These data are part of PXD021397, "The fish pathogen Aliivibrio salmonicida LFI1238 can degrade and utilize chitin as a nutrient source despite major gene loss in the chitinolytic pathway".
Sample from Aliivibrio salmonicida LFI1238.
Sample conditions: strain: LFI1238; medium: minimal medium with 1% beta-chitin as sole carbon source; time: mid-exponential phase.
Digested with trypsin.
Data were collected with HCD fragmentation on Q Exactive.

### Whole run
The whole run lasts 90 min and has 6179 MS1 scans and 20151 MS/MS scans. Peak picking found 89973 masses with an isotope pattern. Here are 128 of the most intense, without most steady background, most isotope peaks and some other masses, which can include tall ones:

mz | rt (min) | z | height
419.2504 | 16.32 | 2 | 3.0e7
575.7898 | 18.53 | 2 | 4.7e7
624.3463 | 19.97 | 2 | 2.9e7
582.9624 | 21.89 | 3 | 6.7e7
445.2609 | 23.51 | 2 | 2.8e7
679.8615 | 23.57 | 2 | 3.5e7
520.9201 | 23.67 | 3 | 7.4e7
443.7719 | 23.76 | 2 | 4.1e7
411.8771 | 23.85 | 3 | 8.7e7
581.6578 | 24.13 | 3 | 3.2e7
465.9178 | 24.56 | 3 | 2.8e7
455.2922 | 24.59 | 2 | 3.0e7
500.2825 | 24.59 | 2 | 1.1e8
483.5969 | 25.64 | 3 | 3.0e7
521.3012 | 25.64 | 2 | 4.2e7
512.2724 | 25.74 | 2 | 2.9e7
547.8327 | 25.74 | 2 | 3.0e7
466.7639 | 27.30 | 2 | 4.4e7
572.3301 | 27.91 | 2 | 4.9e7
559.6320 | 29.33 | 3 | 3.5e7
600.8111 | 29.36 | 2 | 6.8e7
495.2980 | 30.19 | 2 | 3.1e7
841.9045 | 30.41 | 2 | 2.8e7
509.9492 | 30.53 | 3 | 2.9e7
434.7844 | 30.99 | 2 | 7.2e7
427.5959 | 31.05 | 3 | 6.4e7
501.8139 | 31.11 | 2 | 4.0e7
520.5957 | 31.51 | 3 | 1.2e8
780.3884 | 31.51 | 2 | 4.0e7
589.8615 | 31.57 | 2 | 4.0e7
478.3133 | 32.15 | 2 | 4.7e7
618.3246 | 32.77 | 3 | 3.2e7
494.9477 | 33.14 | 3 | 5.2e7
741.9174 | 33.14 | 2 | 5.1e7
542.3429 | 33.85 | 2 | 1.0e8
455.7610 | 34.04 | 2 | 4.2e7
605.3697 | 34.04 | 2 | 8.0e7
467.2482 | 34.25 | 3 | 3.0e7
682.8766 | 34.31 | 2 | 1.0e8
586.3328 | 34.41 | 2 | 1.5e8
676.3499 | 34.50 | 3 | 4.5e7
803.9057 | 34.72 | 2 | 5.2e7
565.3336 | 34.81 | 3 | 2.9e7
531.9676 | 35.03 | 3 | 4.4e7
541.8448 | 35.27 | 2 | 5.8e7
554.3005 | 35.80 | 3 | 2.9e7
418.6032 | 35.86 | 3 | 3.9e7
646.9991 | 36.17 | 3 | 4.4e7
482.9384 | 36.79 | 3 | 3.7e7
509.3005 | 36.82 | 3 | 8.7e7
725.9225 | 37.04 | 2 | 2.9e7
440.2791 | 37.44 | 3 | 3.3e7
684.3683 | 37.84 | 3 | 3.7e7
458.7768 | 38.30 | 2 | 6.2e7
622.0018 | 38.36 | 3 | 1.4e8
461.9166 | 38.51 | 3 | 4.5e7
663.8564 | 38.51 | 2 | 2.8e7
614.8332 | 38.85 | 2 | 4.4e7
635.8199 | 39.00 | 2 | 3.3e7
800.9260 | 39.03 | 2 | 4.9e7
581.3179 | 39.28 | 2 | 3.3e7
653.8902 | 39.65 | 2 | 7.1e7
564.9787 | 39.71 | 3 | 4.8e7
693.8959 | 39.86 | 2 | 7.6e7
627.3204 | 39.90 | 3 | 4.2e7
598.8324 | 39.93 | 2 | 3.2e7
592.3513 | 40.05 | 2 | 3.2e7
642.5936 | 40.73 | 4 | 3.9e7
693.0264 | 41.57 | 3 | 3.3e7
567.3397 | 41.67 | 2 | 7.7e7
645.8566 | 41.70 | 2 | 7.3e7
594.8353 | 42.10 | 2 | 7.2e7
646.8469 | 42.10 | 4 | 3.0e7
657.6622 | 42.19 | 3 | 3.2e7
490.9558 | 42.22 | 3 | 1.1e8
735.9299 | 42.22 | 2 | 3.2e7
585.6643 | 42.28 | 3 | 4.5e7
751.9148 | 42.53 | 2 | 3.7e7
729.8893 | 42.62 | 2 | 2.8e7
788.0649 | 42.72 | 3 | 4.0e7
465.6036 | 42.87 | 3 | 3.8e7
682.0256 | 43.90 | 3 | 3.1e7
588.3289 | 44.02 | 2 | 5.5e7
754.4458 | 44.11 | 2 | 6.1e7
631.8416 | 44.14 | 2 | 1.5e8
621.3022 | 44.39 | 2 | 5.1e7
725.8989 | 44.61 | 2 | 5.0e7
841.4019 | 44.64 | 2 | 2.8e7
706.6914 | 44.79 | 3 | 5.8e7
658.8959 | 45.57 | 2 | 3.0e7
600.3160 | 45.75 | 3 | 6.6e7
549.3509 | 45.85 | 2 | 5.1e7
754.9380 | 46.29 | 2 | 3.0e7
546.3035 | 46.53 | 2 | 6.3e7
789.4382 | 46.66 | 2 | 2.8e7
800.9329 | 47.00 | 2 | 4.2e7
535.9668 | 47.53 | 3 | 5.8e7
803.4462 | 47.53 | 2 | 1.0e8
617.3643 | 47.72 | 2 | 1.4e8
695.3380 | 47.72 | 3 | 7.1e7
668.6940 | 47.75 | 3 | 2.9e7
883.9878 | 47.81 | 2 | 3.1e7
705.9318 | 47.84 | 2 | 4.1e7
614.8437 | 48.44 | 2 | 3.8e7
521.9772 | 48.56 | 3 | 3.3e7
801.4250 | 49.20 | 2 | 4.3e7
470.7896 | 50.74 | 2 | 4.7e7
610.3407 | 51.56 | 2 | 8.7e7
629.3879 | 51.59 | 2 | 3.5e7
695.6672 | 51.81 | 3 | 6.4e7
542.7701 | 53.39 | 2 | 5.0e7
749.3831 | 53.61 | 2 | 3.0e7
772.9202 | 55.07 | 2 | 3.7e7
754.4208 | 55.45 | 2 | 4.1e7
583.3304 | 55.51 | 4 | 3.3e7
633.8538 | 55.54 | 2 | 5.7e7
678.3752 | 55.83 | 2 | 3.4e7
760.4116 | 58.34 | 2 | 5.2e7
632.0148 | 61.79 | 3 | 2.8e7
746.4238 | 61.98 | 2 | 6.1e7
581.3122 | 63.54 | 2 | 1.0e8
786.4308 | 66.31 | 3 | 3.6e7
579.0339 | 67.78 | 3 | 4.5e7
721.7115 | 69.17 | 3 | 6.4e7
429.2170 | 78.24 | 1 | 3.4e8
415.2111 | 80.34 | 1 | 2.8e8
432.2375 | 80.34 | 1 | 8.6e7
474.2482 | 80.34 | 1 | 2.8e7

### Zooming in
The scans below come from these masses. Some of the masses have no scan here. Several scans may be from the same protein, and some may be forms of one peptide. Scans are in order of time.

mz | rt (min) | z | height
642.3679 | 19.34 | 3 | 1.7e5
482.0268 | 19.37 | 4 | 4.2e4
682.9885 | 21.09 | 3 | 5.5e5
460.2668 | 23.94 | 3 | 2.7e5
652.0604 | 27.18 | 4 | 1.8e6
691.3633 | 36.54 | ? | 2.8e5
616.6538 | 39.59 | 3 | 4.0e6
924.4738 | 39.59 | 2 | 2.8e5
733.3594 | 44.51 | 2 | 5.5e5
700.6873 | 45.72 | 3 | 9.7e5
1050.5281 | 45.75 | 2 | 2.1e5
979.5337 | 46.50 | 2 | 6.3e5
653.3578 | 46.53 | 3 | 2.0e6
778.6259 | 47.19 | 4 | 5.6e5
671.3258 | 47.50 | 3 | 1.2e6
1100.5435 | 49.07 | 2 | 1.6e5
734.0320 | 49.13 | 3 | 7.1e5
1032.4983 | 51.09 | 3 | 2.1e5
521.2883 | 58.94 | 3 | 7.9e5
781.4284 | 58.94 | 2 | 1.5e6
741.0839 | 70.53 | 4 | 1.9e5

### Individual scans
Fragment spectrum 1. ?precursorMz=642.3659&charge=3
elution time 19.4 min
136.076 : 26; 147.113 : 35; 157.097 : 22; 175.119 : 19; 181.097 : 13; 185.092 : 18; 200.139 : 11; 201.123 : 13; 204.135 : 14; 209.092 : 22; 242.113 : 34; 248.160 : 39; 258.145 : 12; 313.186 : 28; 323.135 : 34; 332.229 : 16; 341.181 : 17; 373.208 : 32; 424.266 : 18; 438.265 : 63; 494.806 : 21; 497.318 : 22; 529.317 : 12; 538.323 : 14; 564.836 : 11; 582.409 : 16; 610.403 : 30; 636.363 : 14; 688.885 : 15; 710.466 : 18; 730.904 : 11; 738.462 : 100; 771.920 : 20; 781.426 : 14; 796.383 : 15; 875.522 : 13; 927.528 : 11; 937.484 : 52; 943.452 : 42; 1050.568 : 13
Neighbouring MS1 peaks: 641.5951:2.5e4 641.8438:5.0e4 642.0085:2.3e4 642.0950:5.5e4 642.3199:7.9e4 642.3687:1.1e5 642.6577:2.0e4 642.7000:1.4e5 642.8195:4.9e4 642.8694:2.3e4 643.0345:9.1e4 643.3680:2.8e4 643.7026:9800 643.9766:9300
Peak assignments: 147.113 (y1) | 248.160 (y2) | 937.484 (y9) | 1050.568 (y10) | 497.318 (b5) | 610.403 (b6) | 738.462 (b7) | 875.522 (b8) | 438.265 (b8++) | 494.806 (b9++) | 538.323 (b10++) | 688.885 (b13++) | 529.317 (b10-H2O++) | 564.836 (b11-H2O++) | 781.426 (b15-NH3++) | 582.409 (a6) | 710.466 (a7) | 636.363 (precursor-H2O+++) | 157.097 (int VG) | 201.123 (int LS) | 373.208 (int LSAT)
Matches: {"RAIVGIQHLSATETTVTK": "high"}
Further peaks fit a co-eluting peptide: SPGVFFDSDKGK/2 at m/z 642.32, with 185.092 (b2) | 204.135 (y2) | 242.113 (b3) | 332.229 (y3) | 341.181 (b4) | 796.383 (y7) | 943.452 (y8)

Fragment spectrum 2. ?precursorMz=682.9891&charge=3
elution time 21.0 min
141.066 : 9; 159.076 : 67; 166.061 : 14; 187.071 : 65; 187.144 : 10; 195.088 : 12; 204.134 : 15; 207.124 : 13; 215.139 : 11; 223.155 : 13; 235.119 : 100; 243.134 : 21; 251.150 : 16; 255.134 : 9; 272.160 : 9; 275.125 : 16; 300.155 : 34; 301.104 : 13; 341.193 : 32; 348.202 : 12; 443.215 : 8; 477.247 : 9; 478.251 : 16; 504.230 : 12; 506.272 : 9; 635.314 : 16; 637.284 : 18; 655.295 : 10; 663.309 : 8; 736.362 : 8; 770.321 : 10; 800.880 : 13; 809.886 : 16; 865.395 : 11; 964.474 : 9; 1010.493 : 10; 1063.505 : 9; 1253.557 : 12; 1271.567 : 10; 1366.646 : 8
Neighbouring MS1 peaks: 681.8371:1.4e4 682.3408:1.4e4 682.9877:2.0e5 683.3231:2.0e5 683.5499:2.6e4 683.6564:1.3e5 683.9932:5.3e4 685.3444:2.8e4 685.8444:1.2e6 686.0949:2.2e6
Peak assignments: no assignments
Matches: unidentified

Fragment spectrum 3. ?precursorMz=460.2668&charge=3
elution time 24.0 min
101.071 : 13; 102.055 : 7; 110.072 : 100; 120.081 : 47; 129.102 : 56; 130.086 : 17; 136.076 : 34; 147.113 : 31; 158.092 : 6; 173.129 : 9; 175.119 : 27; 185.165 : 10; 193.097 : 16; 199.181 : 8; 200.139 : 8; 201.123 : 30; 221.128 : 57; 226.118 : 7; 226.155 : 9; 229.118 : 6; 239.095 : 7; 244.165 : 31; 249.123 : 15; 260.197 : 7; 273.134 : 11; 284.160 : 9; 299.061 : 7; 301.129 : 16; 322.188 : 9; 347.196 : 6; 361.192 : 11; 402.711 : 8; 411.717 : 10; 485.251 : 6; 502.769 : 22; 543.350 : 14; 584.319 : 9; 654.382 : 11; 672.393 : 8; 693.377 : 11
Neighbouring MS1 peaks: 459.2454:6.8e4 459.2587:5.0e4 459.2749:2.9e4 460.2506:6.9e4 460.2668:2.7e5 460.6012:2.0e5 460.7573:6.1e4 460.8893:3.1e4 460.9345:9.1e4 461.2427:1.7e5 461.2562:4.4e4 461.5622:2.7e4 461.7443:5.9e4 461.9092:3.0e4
Peak assignments: 147.113 (y1) | 244.165 (y2) | 301.129 (b2) | 584.319 (b5) | 361.192 (b6++) | 411.717 (b7++) | 129.102 (y1-H2O) | 130.086 (y1-NH3) | 226.155 (y2-H2O) | 402.711 (b7-H2O++) | 502.769 (b9-H2O++) | 273.134 (a2) | 173.129 (int IS-CO) | 201.123 (int IS) | 110.072 (imm H) | 136.076 (imm Y)
Matches: {"HYLLGHTISLPK": "high"}

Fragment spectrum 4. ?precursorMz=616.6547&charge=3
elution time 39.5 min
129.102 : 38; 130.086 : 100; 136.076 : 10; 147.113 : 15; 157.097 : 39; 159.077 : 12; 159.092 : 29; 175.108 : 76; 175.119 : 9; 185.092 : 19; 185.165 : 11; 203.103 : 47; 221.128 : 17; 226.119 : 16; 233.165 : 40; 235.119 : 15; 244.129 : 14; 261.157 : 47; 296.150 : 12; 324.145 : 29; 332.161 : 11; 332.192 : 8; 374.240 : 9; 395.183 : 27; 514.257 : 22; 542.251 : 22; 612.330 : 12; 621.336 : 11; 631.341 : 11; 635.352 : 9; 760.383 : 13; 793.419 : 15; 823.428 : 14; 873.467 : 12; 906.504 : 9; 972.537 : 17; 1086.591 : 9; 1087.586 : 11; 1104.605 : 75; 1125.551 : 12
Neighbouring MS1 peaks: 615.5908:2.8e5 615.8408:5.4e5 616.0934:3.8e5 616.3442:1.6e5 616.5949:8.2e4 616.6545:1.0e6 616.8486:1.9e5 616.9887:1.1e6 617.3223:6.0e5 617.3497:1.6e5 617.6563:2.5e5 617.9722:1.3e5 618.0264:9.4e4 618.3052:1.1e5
Peak assignments: 147.113 (y1) | 261.157 (y2) | 374.240 (y3) | 635.352 (y5) | 793.419 (y7) | 906.504 (y8) | 1104.605 (y10) | 621.336 (y11++) | 823.428 (y14++) | 203.103 (b2) | 129.102 (y1-H2O) | 130.086 (y1-NH3) | 244.129 (y2-NH3) | 1086.591 (y10-H2O) | 1087.586 (y10-NH3) | 612.330 (y11-H2O++) | 185.092 (b2-H2O) | 332.161 (b3-H2O) | 175.108 (a2) | 159.077 (int SA) | 235.119 (int HP) | 296.150 (int WH-CO) | 324.145 (int WH) | 395.183 (int AWH) | 542.251 (int FAWH) | 159.092 (imm W)
Matches: {"TTFAWHPTISANFLNK": "high"}

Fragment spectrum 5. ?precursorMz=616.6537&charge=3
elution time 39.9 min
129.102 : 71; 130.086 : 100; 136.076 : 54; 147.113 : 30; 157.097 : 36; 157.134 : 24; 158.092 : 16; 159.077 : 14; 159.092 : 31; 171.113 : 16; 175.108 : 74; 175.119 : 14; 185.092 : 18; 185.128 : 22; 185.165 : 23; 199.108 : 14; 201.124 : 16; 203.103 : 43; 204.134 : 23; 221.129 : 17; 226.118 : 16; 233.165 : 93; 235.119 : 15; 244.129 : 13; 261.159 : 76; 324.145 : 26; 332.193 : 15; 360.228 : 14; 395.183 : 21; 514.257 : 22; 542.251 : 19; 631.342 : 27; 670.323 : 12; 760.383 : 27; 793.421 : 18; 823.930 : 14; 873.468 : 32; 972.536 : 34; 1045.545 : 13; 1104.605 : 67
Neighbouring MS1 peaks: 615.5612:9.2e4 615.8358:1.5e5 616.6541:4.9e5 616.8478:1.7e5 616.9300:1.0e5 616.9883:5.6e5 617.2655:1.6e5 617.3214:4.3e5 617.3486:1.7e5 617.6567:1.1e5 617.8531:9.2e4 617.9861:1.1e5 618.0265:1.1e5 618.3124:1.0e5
Same precursor as scan 4 and at about the same time. The peaks in common include that scan's b2, y1, y2, y7 and y10.
Peak assignments: 147.113 (y1) | 261.159 (y2) | 793.421 (y7) | 1104.605 (y10) | 203.103 (b2) | 129.102 (y1-H2O) | 130.086 (y1-NH3) | 244.129 (y2-NH3) | 185.092 (b2-H2O) | 175.108 (a2) | 395.183 (int AWH) | 542.251 (int FAWH) | 159.092 (imm W)
Matches: {"TTFAWHPTISANFLNK": "fairly high"}

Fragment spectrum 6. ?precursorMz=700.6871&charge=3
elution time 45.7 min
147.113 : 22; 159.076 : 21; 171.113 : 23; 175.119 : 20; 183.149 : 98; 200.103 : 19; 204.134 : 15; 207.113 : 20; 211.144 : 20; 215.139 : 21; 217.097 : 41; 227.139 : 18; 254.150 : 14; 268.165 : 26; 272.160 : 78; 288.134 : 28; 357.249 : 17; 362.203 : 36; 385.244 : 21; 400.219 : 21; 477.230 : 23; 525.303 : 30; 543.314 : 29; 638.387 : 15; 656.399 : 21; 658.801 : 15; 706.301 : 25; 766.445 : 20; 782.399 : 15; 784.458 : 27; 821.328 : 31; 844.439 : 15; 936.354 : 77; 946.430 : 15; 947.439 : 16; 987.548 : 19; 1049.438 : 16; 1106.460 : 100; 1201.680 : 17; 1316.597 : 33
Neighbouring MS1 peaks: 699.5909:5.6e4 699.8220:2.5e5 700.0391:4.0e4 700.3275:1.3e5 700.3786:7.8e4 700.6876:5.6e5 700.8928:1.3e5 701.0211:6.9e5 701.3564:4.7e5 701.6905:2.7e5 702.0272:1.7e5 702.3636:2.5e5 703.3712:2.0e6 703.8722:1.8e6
Peak assignments: 147.113 (y1) | 362.203 (y3) | 477.230 (y4) | 706.301 (y6) | 821.328 (y7) | 936.354 (y8) | 1049.438 (y9) | 1106.460 (y10) | 1316.597 (y12) | 658.801 (y12++) | 159.076 (b2) | 272.160 (b3) | 385.244 (b4) | 543.314 (b6) | 656.399 (b7) | 784.458 (b8) | 254.150 (b3-H2O) | 525.303 (b6-H2O) | 638.387 (b7-H2O) | 766.445 (b8-H2O) | 357.249 (a4) | 171.113 (int GL) | 183.149 (int PI-CO) | 211.144 (int PI) | 215.139 (int LT) | 268.165 (int PIG) | 400.219 (int TGIQ)
Matches: {"TGLLTGIQPIGIDDNDDSQK": "high"}

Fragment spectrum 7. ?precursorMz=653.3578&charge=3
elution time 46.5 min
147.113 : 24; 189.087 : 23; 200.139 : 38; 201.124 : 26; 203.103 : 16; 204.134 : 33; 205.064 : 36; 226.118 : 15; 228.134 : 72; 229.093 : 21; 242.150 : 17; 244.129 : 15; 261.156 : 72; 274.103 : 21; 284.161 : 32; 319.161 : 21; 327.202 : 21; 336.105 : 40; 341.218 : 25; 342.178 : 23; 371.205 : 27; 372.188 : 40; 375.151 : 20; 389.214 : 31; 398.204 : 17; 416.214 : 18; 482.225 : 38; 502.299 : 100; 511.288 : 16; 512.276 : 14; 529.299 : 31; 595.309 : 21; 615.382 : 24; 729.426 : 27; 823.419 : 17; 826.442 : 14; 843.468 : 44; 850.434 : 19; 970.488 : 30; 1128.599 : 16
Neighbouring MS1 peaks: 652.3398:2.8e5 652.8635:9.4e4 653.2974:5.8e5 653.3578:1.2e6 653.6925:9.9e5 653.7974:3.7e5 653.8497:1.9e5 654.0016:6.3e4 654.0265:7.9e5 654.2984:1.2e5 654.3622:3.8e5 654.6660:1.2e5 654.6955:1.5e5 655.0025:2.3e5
Peak assignments: 147.113 (y1) | 261.156 (y2) | 389.214 (y3) | 502.299 (y4) | 615.382 (y5) | 843.468 (y7) | 1128.599 (y10) | 189.087 (b2) | 416.214 (b4) | 529.299 (b5) | 244.129 (y2-NH3) | 371.205 (y3-H2O) | 372.188 (y3-NH3) | 826.442 (y7-NH3) | 284.161 (b3-H2O) | 398.204 (b4-H2O) | 511.288 (b5-H2O) | 512.276 (b5-NH3) | 200.139 (int IN-CO) | 201.124 (int VT) | 203.103 (int TT) | 228.134 (int IN) | 229.093 (int NN) | 242.150 (int LQ) | 274.103 (int TGD) | 327.202 (int NLV) | 341.218 (int INL) | 342.178 (int INN) | 375.151 (int TTGD)
Matches: {"STINLVTTGDINNILQNK": "high"}
Further peaks fit a co-eluting peptide: M[+15.9949]GMFDIIYDGK/2 at m/z 653.30, with 204.134 (y2) | 205.064 (b2) | 319.161 (y3) | 336.105 (b3) | 482.225 (y4) | 595.309 (y5) | 823.419 (y7) | 970.488 (y8)

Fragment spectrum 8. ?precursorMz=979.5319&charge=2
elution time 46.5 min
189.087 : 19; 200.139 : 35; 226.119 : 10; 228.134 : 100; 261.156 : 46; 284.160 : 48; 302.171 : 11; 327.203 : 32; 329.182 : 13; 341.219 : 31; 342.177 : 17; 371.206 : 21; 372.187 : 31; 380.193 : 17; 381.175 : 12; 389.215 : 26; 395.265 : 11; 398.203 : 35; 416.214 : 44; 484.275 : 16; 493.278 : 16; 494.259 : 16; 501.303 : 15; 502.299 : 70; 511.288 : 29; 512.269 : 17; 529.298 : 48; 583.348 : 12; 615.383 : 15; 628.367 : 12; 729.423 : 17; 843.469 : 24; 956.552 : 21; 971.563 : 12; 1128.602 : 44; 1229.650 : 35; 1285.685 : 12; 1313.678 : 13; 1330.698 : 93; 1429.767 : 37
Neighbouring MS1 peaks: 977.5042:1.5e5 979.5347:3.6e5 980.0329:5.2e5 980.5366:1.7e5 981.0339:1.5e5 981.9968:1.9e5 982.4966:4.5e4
The same neutral mass as scan 7, at another charge and at about the same time. Shared peaks include scan 7's b4, b5, y2, y3, y4, y5, y7 and y10.
Peak assignments: 261.156 (y2) | 389.215 (y3) | 502.299 (y4) | 615.383 (y5) | 843.469 (y7) | 956.552 (y8) | 1128.602 (y10) | 1330.698 (y12) | 1429.767 (y13) | 189.087 (b2) | 302.171 (b3) | 416.214 (b4) | 529.298 (b5) | 628.367 (b6) | 1229.650 (b12) | 371.206 (y3-H2O) | 372.187 (y3-NH3) | 1313.678 (y12-NH3) | 284.160 (b3-H2O) | 398.203 (b4-H2O) | 511.288 (b5-H2O) | 512.269 (b5-NH3) | 501.303 (a5) | 200.139 (int IN-CO) | 228.134 (int IN) | 327.203 (int NLV) | 329.182 (int TIN) | 341.219 (int INL) | 342.177 (int INN)
Matches: {"STINLVTTGDINNILQNK": "high"}

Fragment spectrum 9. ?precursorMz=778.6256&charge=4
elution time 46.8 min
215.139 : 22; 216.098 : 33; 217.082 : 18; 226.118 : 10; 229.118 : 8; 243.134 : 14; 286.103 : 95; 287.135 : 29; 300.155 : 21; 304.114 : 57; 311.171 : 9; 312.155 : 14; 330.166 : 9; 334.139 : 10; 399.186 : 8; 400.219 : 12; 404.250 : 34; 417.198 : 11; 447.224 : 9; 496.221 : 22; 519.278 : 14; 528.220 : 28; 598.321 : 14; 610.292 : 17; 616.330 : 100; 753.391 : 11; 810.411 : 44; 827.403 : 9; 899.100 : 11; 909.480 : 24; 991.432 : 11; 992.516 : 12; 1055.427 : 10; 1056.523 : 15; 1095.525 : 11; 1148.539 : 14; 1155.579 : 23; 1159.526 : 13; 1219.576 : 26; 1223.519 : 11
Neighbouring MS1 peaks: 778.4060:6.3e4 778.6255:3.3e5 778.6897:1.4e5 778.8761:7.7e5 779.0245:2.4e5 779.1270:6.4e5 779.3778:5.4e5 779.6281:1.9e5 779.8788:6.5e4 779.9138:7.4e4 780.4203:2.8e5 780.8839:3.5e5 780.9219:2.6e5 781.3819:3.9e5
Peak assignments: 1148.539 (y20++)
Matches: {"[-17.0265]-QNYKWISNVSFGDLDM[+15.9949]NLSYIYTGKR": "low", "SSELSQALC[+57.0215]DNKIDAFIYM[+15.9949]VGHPNGSIK via the M+1 peak": "very low"}

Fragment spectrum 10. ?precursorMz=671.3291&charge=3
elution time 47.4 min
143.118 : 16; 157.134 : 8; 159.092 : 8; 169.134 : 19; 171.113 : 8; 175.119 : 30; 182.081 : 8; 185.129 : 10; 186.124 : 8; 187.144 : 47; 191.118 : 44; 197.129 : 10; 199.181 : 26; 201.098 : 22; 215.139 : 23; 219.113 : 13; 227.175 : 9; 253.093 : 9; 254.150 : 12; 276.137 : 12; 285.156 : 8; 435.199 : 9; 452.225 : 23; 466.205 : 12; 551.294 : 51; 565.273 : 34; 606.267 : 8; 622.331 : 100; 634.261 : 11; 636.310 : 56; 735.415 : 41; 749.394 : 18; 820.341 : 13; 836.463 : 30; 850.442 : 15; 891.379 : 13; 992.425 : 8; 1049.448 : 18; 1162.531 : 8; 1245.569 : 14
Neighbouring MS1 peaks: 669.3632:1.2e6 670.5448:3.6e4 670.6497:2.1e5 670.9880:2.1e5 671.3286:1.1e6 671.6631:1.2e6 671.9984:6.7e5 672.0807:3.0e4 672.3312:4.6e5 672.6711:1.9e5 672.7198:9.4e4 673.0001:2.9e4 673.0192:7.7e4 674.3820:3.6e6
Peak assignments: no assignments
Matches: unknown

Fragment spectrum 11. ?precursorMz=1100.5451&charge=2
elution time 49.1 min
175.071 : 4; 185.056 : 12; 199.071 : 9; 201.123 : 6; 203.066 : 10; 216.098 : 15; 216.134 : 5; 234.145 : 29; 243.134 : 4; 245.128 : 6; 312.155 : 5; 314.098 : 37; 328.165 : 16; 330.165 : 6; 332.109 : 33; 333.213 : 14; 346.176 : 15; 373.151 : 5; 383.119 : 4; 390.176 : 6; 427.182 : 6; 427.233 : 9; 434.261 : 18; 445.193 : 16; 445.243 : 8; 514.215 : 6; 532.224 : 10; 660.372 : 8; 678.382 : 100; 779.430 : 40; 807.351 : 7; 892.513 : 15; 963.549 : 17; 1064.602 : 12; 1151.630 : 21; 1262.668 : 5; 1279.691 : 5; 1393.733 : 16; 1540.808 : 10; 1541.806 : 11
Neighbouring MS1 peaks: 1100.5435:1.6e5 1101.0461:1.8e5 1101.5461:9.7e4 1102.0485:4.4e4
Peak assignments: 234.145 (y2) | 333.213 (y3) | 434.261 (y4) | 678.382 (y6) | 779.430 (y7) | 892.513 (y8) | 963.549 (y9) | 1064.602 (y10) | 1151.630 (y11) | 1279.691 (y12) | 1393.733 (y13) | 1540.808 (y14) | 203.066 (b2) | 332.109 (b3) | 445.193 (b4) | 532.224 (b5) | 807.351 (b7) | 216.134 (y2-H2O) | 660.372 (y6-H2O) | 1262.668 (y12-NH3) | 185.056 (b2-H2O) | 314.098 (b3-H2O) | 427.182 (b4-H2O) | 514.215 (b5-H2O) | 175.071 (a2) | 201.123 (int LS) | 216.098 (int SQ) | 243.134 (int EL) | 245.128 (int PF) | 312.155 (int SEL-H2O) | 328.165 (int TPF-H2O) | 330.165 (int SEL) | 346.176 (int TPF) | 390.176 (int QFN) | 445.243 (int PFTV) | 1541.806 (y14 iso1)
Matches: {"DSELSQFNQSTALTPFTVSK": "high"}

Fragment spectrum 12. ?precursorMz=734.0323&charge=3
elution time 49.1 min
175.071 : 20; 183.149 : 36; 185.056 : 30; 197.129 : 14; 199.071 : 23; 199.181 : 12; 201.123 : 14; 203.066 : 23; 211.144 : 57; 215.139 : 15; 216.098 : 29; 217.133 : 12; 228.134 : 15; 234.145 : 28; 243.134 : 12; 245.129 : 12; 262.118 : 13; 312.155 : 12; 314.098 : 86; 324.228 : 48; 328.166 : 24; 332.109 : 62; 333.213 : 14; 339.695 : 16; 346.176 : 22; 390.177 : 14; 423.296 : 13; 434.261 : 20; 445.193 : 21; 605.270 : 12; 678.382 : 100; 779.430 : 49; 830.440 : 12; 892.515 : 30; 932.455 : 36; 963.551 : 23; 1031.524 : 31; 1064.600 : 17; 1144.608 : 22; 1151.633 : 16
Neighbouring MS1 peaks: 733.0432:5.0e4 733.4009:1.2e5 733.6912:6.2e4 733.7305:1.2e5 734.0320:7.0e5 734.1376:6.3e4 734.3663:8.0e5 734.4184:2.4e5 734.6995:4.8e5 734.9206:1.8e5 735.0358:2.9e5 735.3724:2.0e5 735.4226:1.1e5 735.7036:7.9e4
The same neutral mass as scan 11, in a different charge state and at about the same time. The peaks in common include scan 11's y3, y4, y6, y7, y8, y9, y10 and y11.
Peak assignments: 234.145 (y2) | 333.213 (y3) | 434.261 (y4) | 678.382 (y6) | 339.695 (y6++) | 779.430 (y7) | 892.515 (y8) | 963.551 (y9) | 1064.600 (y10) | 1151.633 (y11) | 203.066 (b2) | 332.109 (b3) | 445.193 (b4) | 185.056 (b2-H2O) | 314.098 (b3-H2O) | 175.071 (a2) | 197.129 (int LT-H2O) | 201.123 (int LS) | 215.139 (int LT) | 216.098 (int SQ) | 217.133 (int PF-CO) | 243.134 (int EL) | 245.129 (int PF) | 262.118 (int FN) | 328.166 (int TPF-H2O) | 346.176 (int TPF) | 390.177 (int QFN)
Matches: {"DSELSQFNQSTALTPFTVSK": "high"}

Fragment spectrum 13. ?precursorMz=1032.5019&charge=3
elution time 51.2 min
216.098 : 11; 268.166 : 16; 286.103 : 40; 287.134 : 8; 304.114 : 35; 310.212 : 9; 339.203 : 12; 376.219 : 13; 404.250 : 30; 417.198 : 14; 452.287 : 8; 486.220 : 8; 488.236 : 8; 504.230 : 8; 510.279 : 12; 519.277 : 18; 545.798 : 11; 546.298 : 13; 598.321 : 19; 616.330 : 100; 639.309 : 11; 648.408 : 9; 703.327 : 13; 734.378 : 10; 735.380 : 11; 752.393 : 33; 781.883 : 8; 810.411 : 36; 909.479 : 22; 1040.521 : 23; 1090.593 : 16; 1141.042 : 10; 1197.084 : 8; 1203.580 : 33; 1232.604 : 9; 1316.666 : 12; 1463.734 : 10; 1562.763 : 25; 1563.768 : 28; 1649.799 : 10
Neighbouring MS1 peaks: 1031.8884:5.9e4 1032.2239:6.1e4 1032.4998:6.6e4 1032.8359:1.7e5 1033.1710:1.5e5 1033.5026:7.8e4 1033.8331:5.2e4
Peak assignments: 1197.084 (y21++) | 703.327 (b5) | 1203.580 (b10)
Matches: {"[-17.0265]-QNYKWISNVSFGDLDMNLSYIYTGKR": "low", "SSELSQALC[+57.0215]DNKIDAFIYMVGHPNGSIK via the M+1 peak": "very low"}
Further peaks fit a co-eluting peptide: HTVTEAIPLGAILTLPATGSESNSGSVITQK/3 at m/z 1031.55, with 376.219 (y3) | 639.309 (b6) | 752.393 (b7) | 1090.593 (b11) | 1562.763 (y16)

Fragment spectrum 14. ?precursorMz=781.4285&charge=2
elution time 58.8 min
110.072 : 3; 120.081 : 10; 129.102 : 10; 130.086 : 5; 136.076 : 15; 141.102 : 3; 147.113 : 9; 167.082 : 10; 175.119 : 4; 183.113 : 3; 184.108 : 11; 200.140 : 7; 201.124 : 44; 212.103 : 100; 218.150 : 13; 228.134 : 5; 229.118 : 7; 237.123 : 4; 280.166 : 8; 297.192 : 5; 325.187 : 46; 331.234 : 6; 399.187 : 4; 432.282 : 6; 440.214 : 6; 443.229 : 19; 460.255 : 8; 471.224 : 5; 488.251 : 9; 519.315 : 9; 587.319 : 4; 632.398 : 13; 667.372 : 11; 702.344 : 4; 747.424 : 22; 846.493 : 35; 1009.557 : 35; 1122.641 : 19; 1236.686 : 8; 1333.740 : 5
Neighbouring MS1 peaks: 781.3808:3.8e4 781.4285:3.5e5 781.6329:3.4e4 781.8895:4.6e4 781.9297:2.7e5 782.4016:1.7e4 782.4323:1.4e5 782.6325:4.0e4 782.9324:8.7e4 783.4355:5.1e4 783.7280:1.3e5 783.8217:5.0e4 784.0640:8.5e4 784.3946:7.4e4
Peak assignments: 147.113 (y1) | 218.150 (y2) | 331.234 (y3) | 432.282 (y4) | 519.315 (y5) | 632.398 (y6) | 747.424 (y7) | 846.493 (y8) | 1009.557 (y9) | 1122.641 (y10) | 1236.686 (y11) | 1333.740 (y12) | 667.372 (y12++) | 229.118 (b2) | 440.214 (b4) | 129.102 (y1-H2O) | 130.086 (y1-NH3) | 200.140 (y2-H2O) | 201.124 (a2) | 184.108 (int PN-CO) | 212.103 (int PN) | 228.134 (int NL) | 325.187 (int IPN) | 488.251 (int PNLY) | 587.319 (int PNLYV) | 702.344 (int PNLYVD) | 136.076 (imm Y)
Matches: {"DIPNLYVDLSTIAK": "high"}

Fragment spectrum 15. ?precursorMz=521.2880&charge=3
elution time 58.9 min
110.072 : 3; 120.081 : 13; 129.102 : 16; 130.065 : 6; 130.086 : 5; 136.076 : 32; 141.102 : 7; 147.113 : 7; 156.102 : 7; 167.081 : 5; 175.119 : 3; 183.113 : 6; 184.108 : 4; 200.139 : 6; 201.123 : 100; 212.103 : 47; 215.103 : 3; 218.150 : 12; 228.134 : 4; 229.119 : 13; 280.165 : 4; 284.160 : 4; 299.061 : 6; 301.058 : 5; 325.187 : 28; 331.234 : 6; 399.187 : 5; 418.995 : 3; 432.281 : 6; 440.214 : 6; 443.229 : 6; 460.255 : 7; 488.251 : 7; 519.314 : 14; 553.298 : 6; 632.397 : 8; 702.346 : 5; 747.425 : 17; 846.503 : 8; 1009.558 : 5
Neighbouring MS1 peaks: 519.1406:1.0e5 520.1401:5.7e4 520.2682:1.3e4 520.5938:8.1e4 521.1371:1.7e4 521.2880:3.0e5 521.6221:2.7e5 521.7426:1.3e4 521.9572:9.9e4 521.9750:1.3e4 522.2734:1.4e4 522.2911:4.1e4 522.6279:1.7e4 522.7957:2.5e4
Same neutral mass as scan 14, at another charge and at about the same time. The peaks in common include that scan's y1, y2, y3, y4, y5, y6, y7 and y9.
Peak assignments: 147.113 (y1) | 218.150 (y2) | 331.234 (y3) | 432.281 (y4) | 519.314 (y5) | 632.397 (y6) | 747.425 (y7) | 1009.558 (y9) | 229.119 (b2) | 440.214 (b4) | 553.298 (b5) | 129.102 (y1-H2O) | 130.086 (y1-NH3) | 200.139 (y2-H2O) | 201.123 (a2) | 184.108 (int PN-CO) | 212.103 (int PN) | 215.103 (int VD) | 228.134 (int NL) | 325.187 (int IPN) | 488.251 (int PNLY) | 702.346 (int PNLYVD) | 136.076 (imm Y)
Matches: {"DIPNLYVDLSTIAK": "high"}

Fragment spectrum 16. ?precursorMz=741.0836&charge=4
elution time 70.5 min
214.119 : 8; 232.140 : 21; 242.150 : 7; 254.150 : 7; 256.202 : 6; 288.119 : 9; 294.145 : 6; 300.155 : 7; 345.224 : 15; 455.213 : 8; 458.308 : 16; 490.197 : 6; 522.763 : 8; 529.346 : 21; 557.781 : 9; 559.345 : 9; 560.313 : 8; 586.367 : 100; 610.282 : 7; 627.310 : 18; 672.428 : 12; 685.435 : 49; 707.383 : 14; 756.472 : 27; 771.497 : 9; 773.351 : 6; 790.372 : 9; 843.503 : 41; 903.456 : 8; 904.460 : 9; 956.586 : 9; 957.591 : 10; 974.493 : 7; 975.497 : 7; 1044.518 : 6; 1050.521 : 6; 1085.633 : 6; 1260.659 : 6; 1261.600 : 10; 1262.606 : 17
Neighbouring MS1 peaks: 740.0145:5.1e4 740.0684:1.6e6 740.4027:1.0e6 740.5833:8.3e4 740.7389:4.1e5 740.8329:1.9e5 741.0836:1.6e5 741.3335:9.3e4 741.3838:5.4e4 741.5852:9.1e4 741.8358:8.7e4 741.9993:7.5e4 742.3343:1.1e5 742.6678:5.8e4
Peak assignments: no assignments
Matches: none found

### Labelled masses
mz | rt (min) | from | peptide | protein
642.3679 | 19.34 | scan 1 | RAIVGIQHLSATETTVTK | FAD:protein FMN transferase (B6EIC9)
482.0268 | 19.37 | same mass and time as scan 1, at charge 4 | RAIVGIQHLSATETTVTK | FAD:protein FMN transferase (B6EIC9)
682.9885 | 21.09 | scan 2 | unlabelled | -
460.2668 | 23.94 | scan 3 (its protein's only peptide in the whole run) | HYLLGHTISLPK | Glycosyl tranferase (B6EPF4) (rests on one peptide)
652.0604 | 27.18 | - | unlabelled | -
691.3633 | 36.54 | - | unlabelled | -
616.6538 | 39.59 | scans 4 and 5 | TTFAWHPTISANFLNK | Lipoprotein (B6EIM6)
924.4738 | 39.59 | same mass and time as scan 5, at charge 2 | TTFAWHPTISANFLNK | Lipoprotein (B6EIM6)
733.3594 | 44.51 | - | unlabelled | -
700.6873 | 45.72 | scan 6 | TGLLTGIQPIGIDDNDDSQK | Lipoprotein (B6EIM6)
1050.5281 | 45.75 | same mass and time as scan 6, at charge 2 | TGLLTGIQPIGIDDNDDSQK | Lipoprotein (B6EIM6)
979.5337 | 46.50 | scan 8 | STINLVTTGDINNILQNK | Lipoprotein (B6EIM6)
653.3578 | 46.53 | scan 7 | STINLVTTGDINNILQNK | Lipoprotein (B6EIM6)
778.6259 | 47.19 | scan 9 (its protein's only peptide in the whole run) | [-17.0265]-QNYKWISNVSFGDLDM[+15.9949]NLSYIYTGKR (only a guess) | btuB, if the peptide is right (rests on one peptide)
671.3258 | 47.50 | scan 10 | unlabelled | -
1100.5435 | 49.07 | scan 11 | DSELSQFNQSTALTPFTVSK | FAD:protein FMN transferase (B6EIC9)
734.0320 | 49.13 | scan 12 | DSELSQFNQSTALTPFTVSK | FAD:protein FMN transferase (B6EIC9)
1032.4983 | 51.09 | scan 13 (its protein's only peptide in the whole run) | [-17.0265]-QNYKWISNVSFGDLDMNLSYIYTGKR (uncertain) | btuB, if the peptide is right (rests on one peptide)
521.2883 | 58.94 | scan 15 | DIPNLYVDLSTIAK | FAD:protein FMN transferase (B6EIC9)
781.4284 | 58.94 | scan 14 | DIPNLYVDLSTIAK | FAD:protein FMN transferase (B6EIC9)
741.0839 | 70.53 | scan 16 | unlabelled | -

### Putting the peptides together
- Scans 1, 11, 12, 14 and 15: 3 peptides of FAD:protein FMN transferase (VSAL_I0955, B6EIC9). These scans cover residues 84-103 and 155-186 of its 345 residues.
- Scans 4, 5, 6, 7 and 8: 3 peptides of Lipoprotein (VSAL_I2211, B6EIM6). These scans cover residues 25-58 and 114-133 of its 181 residues.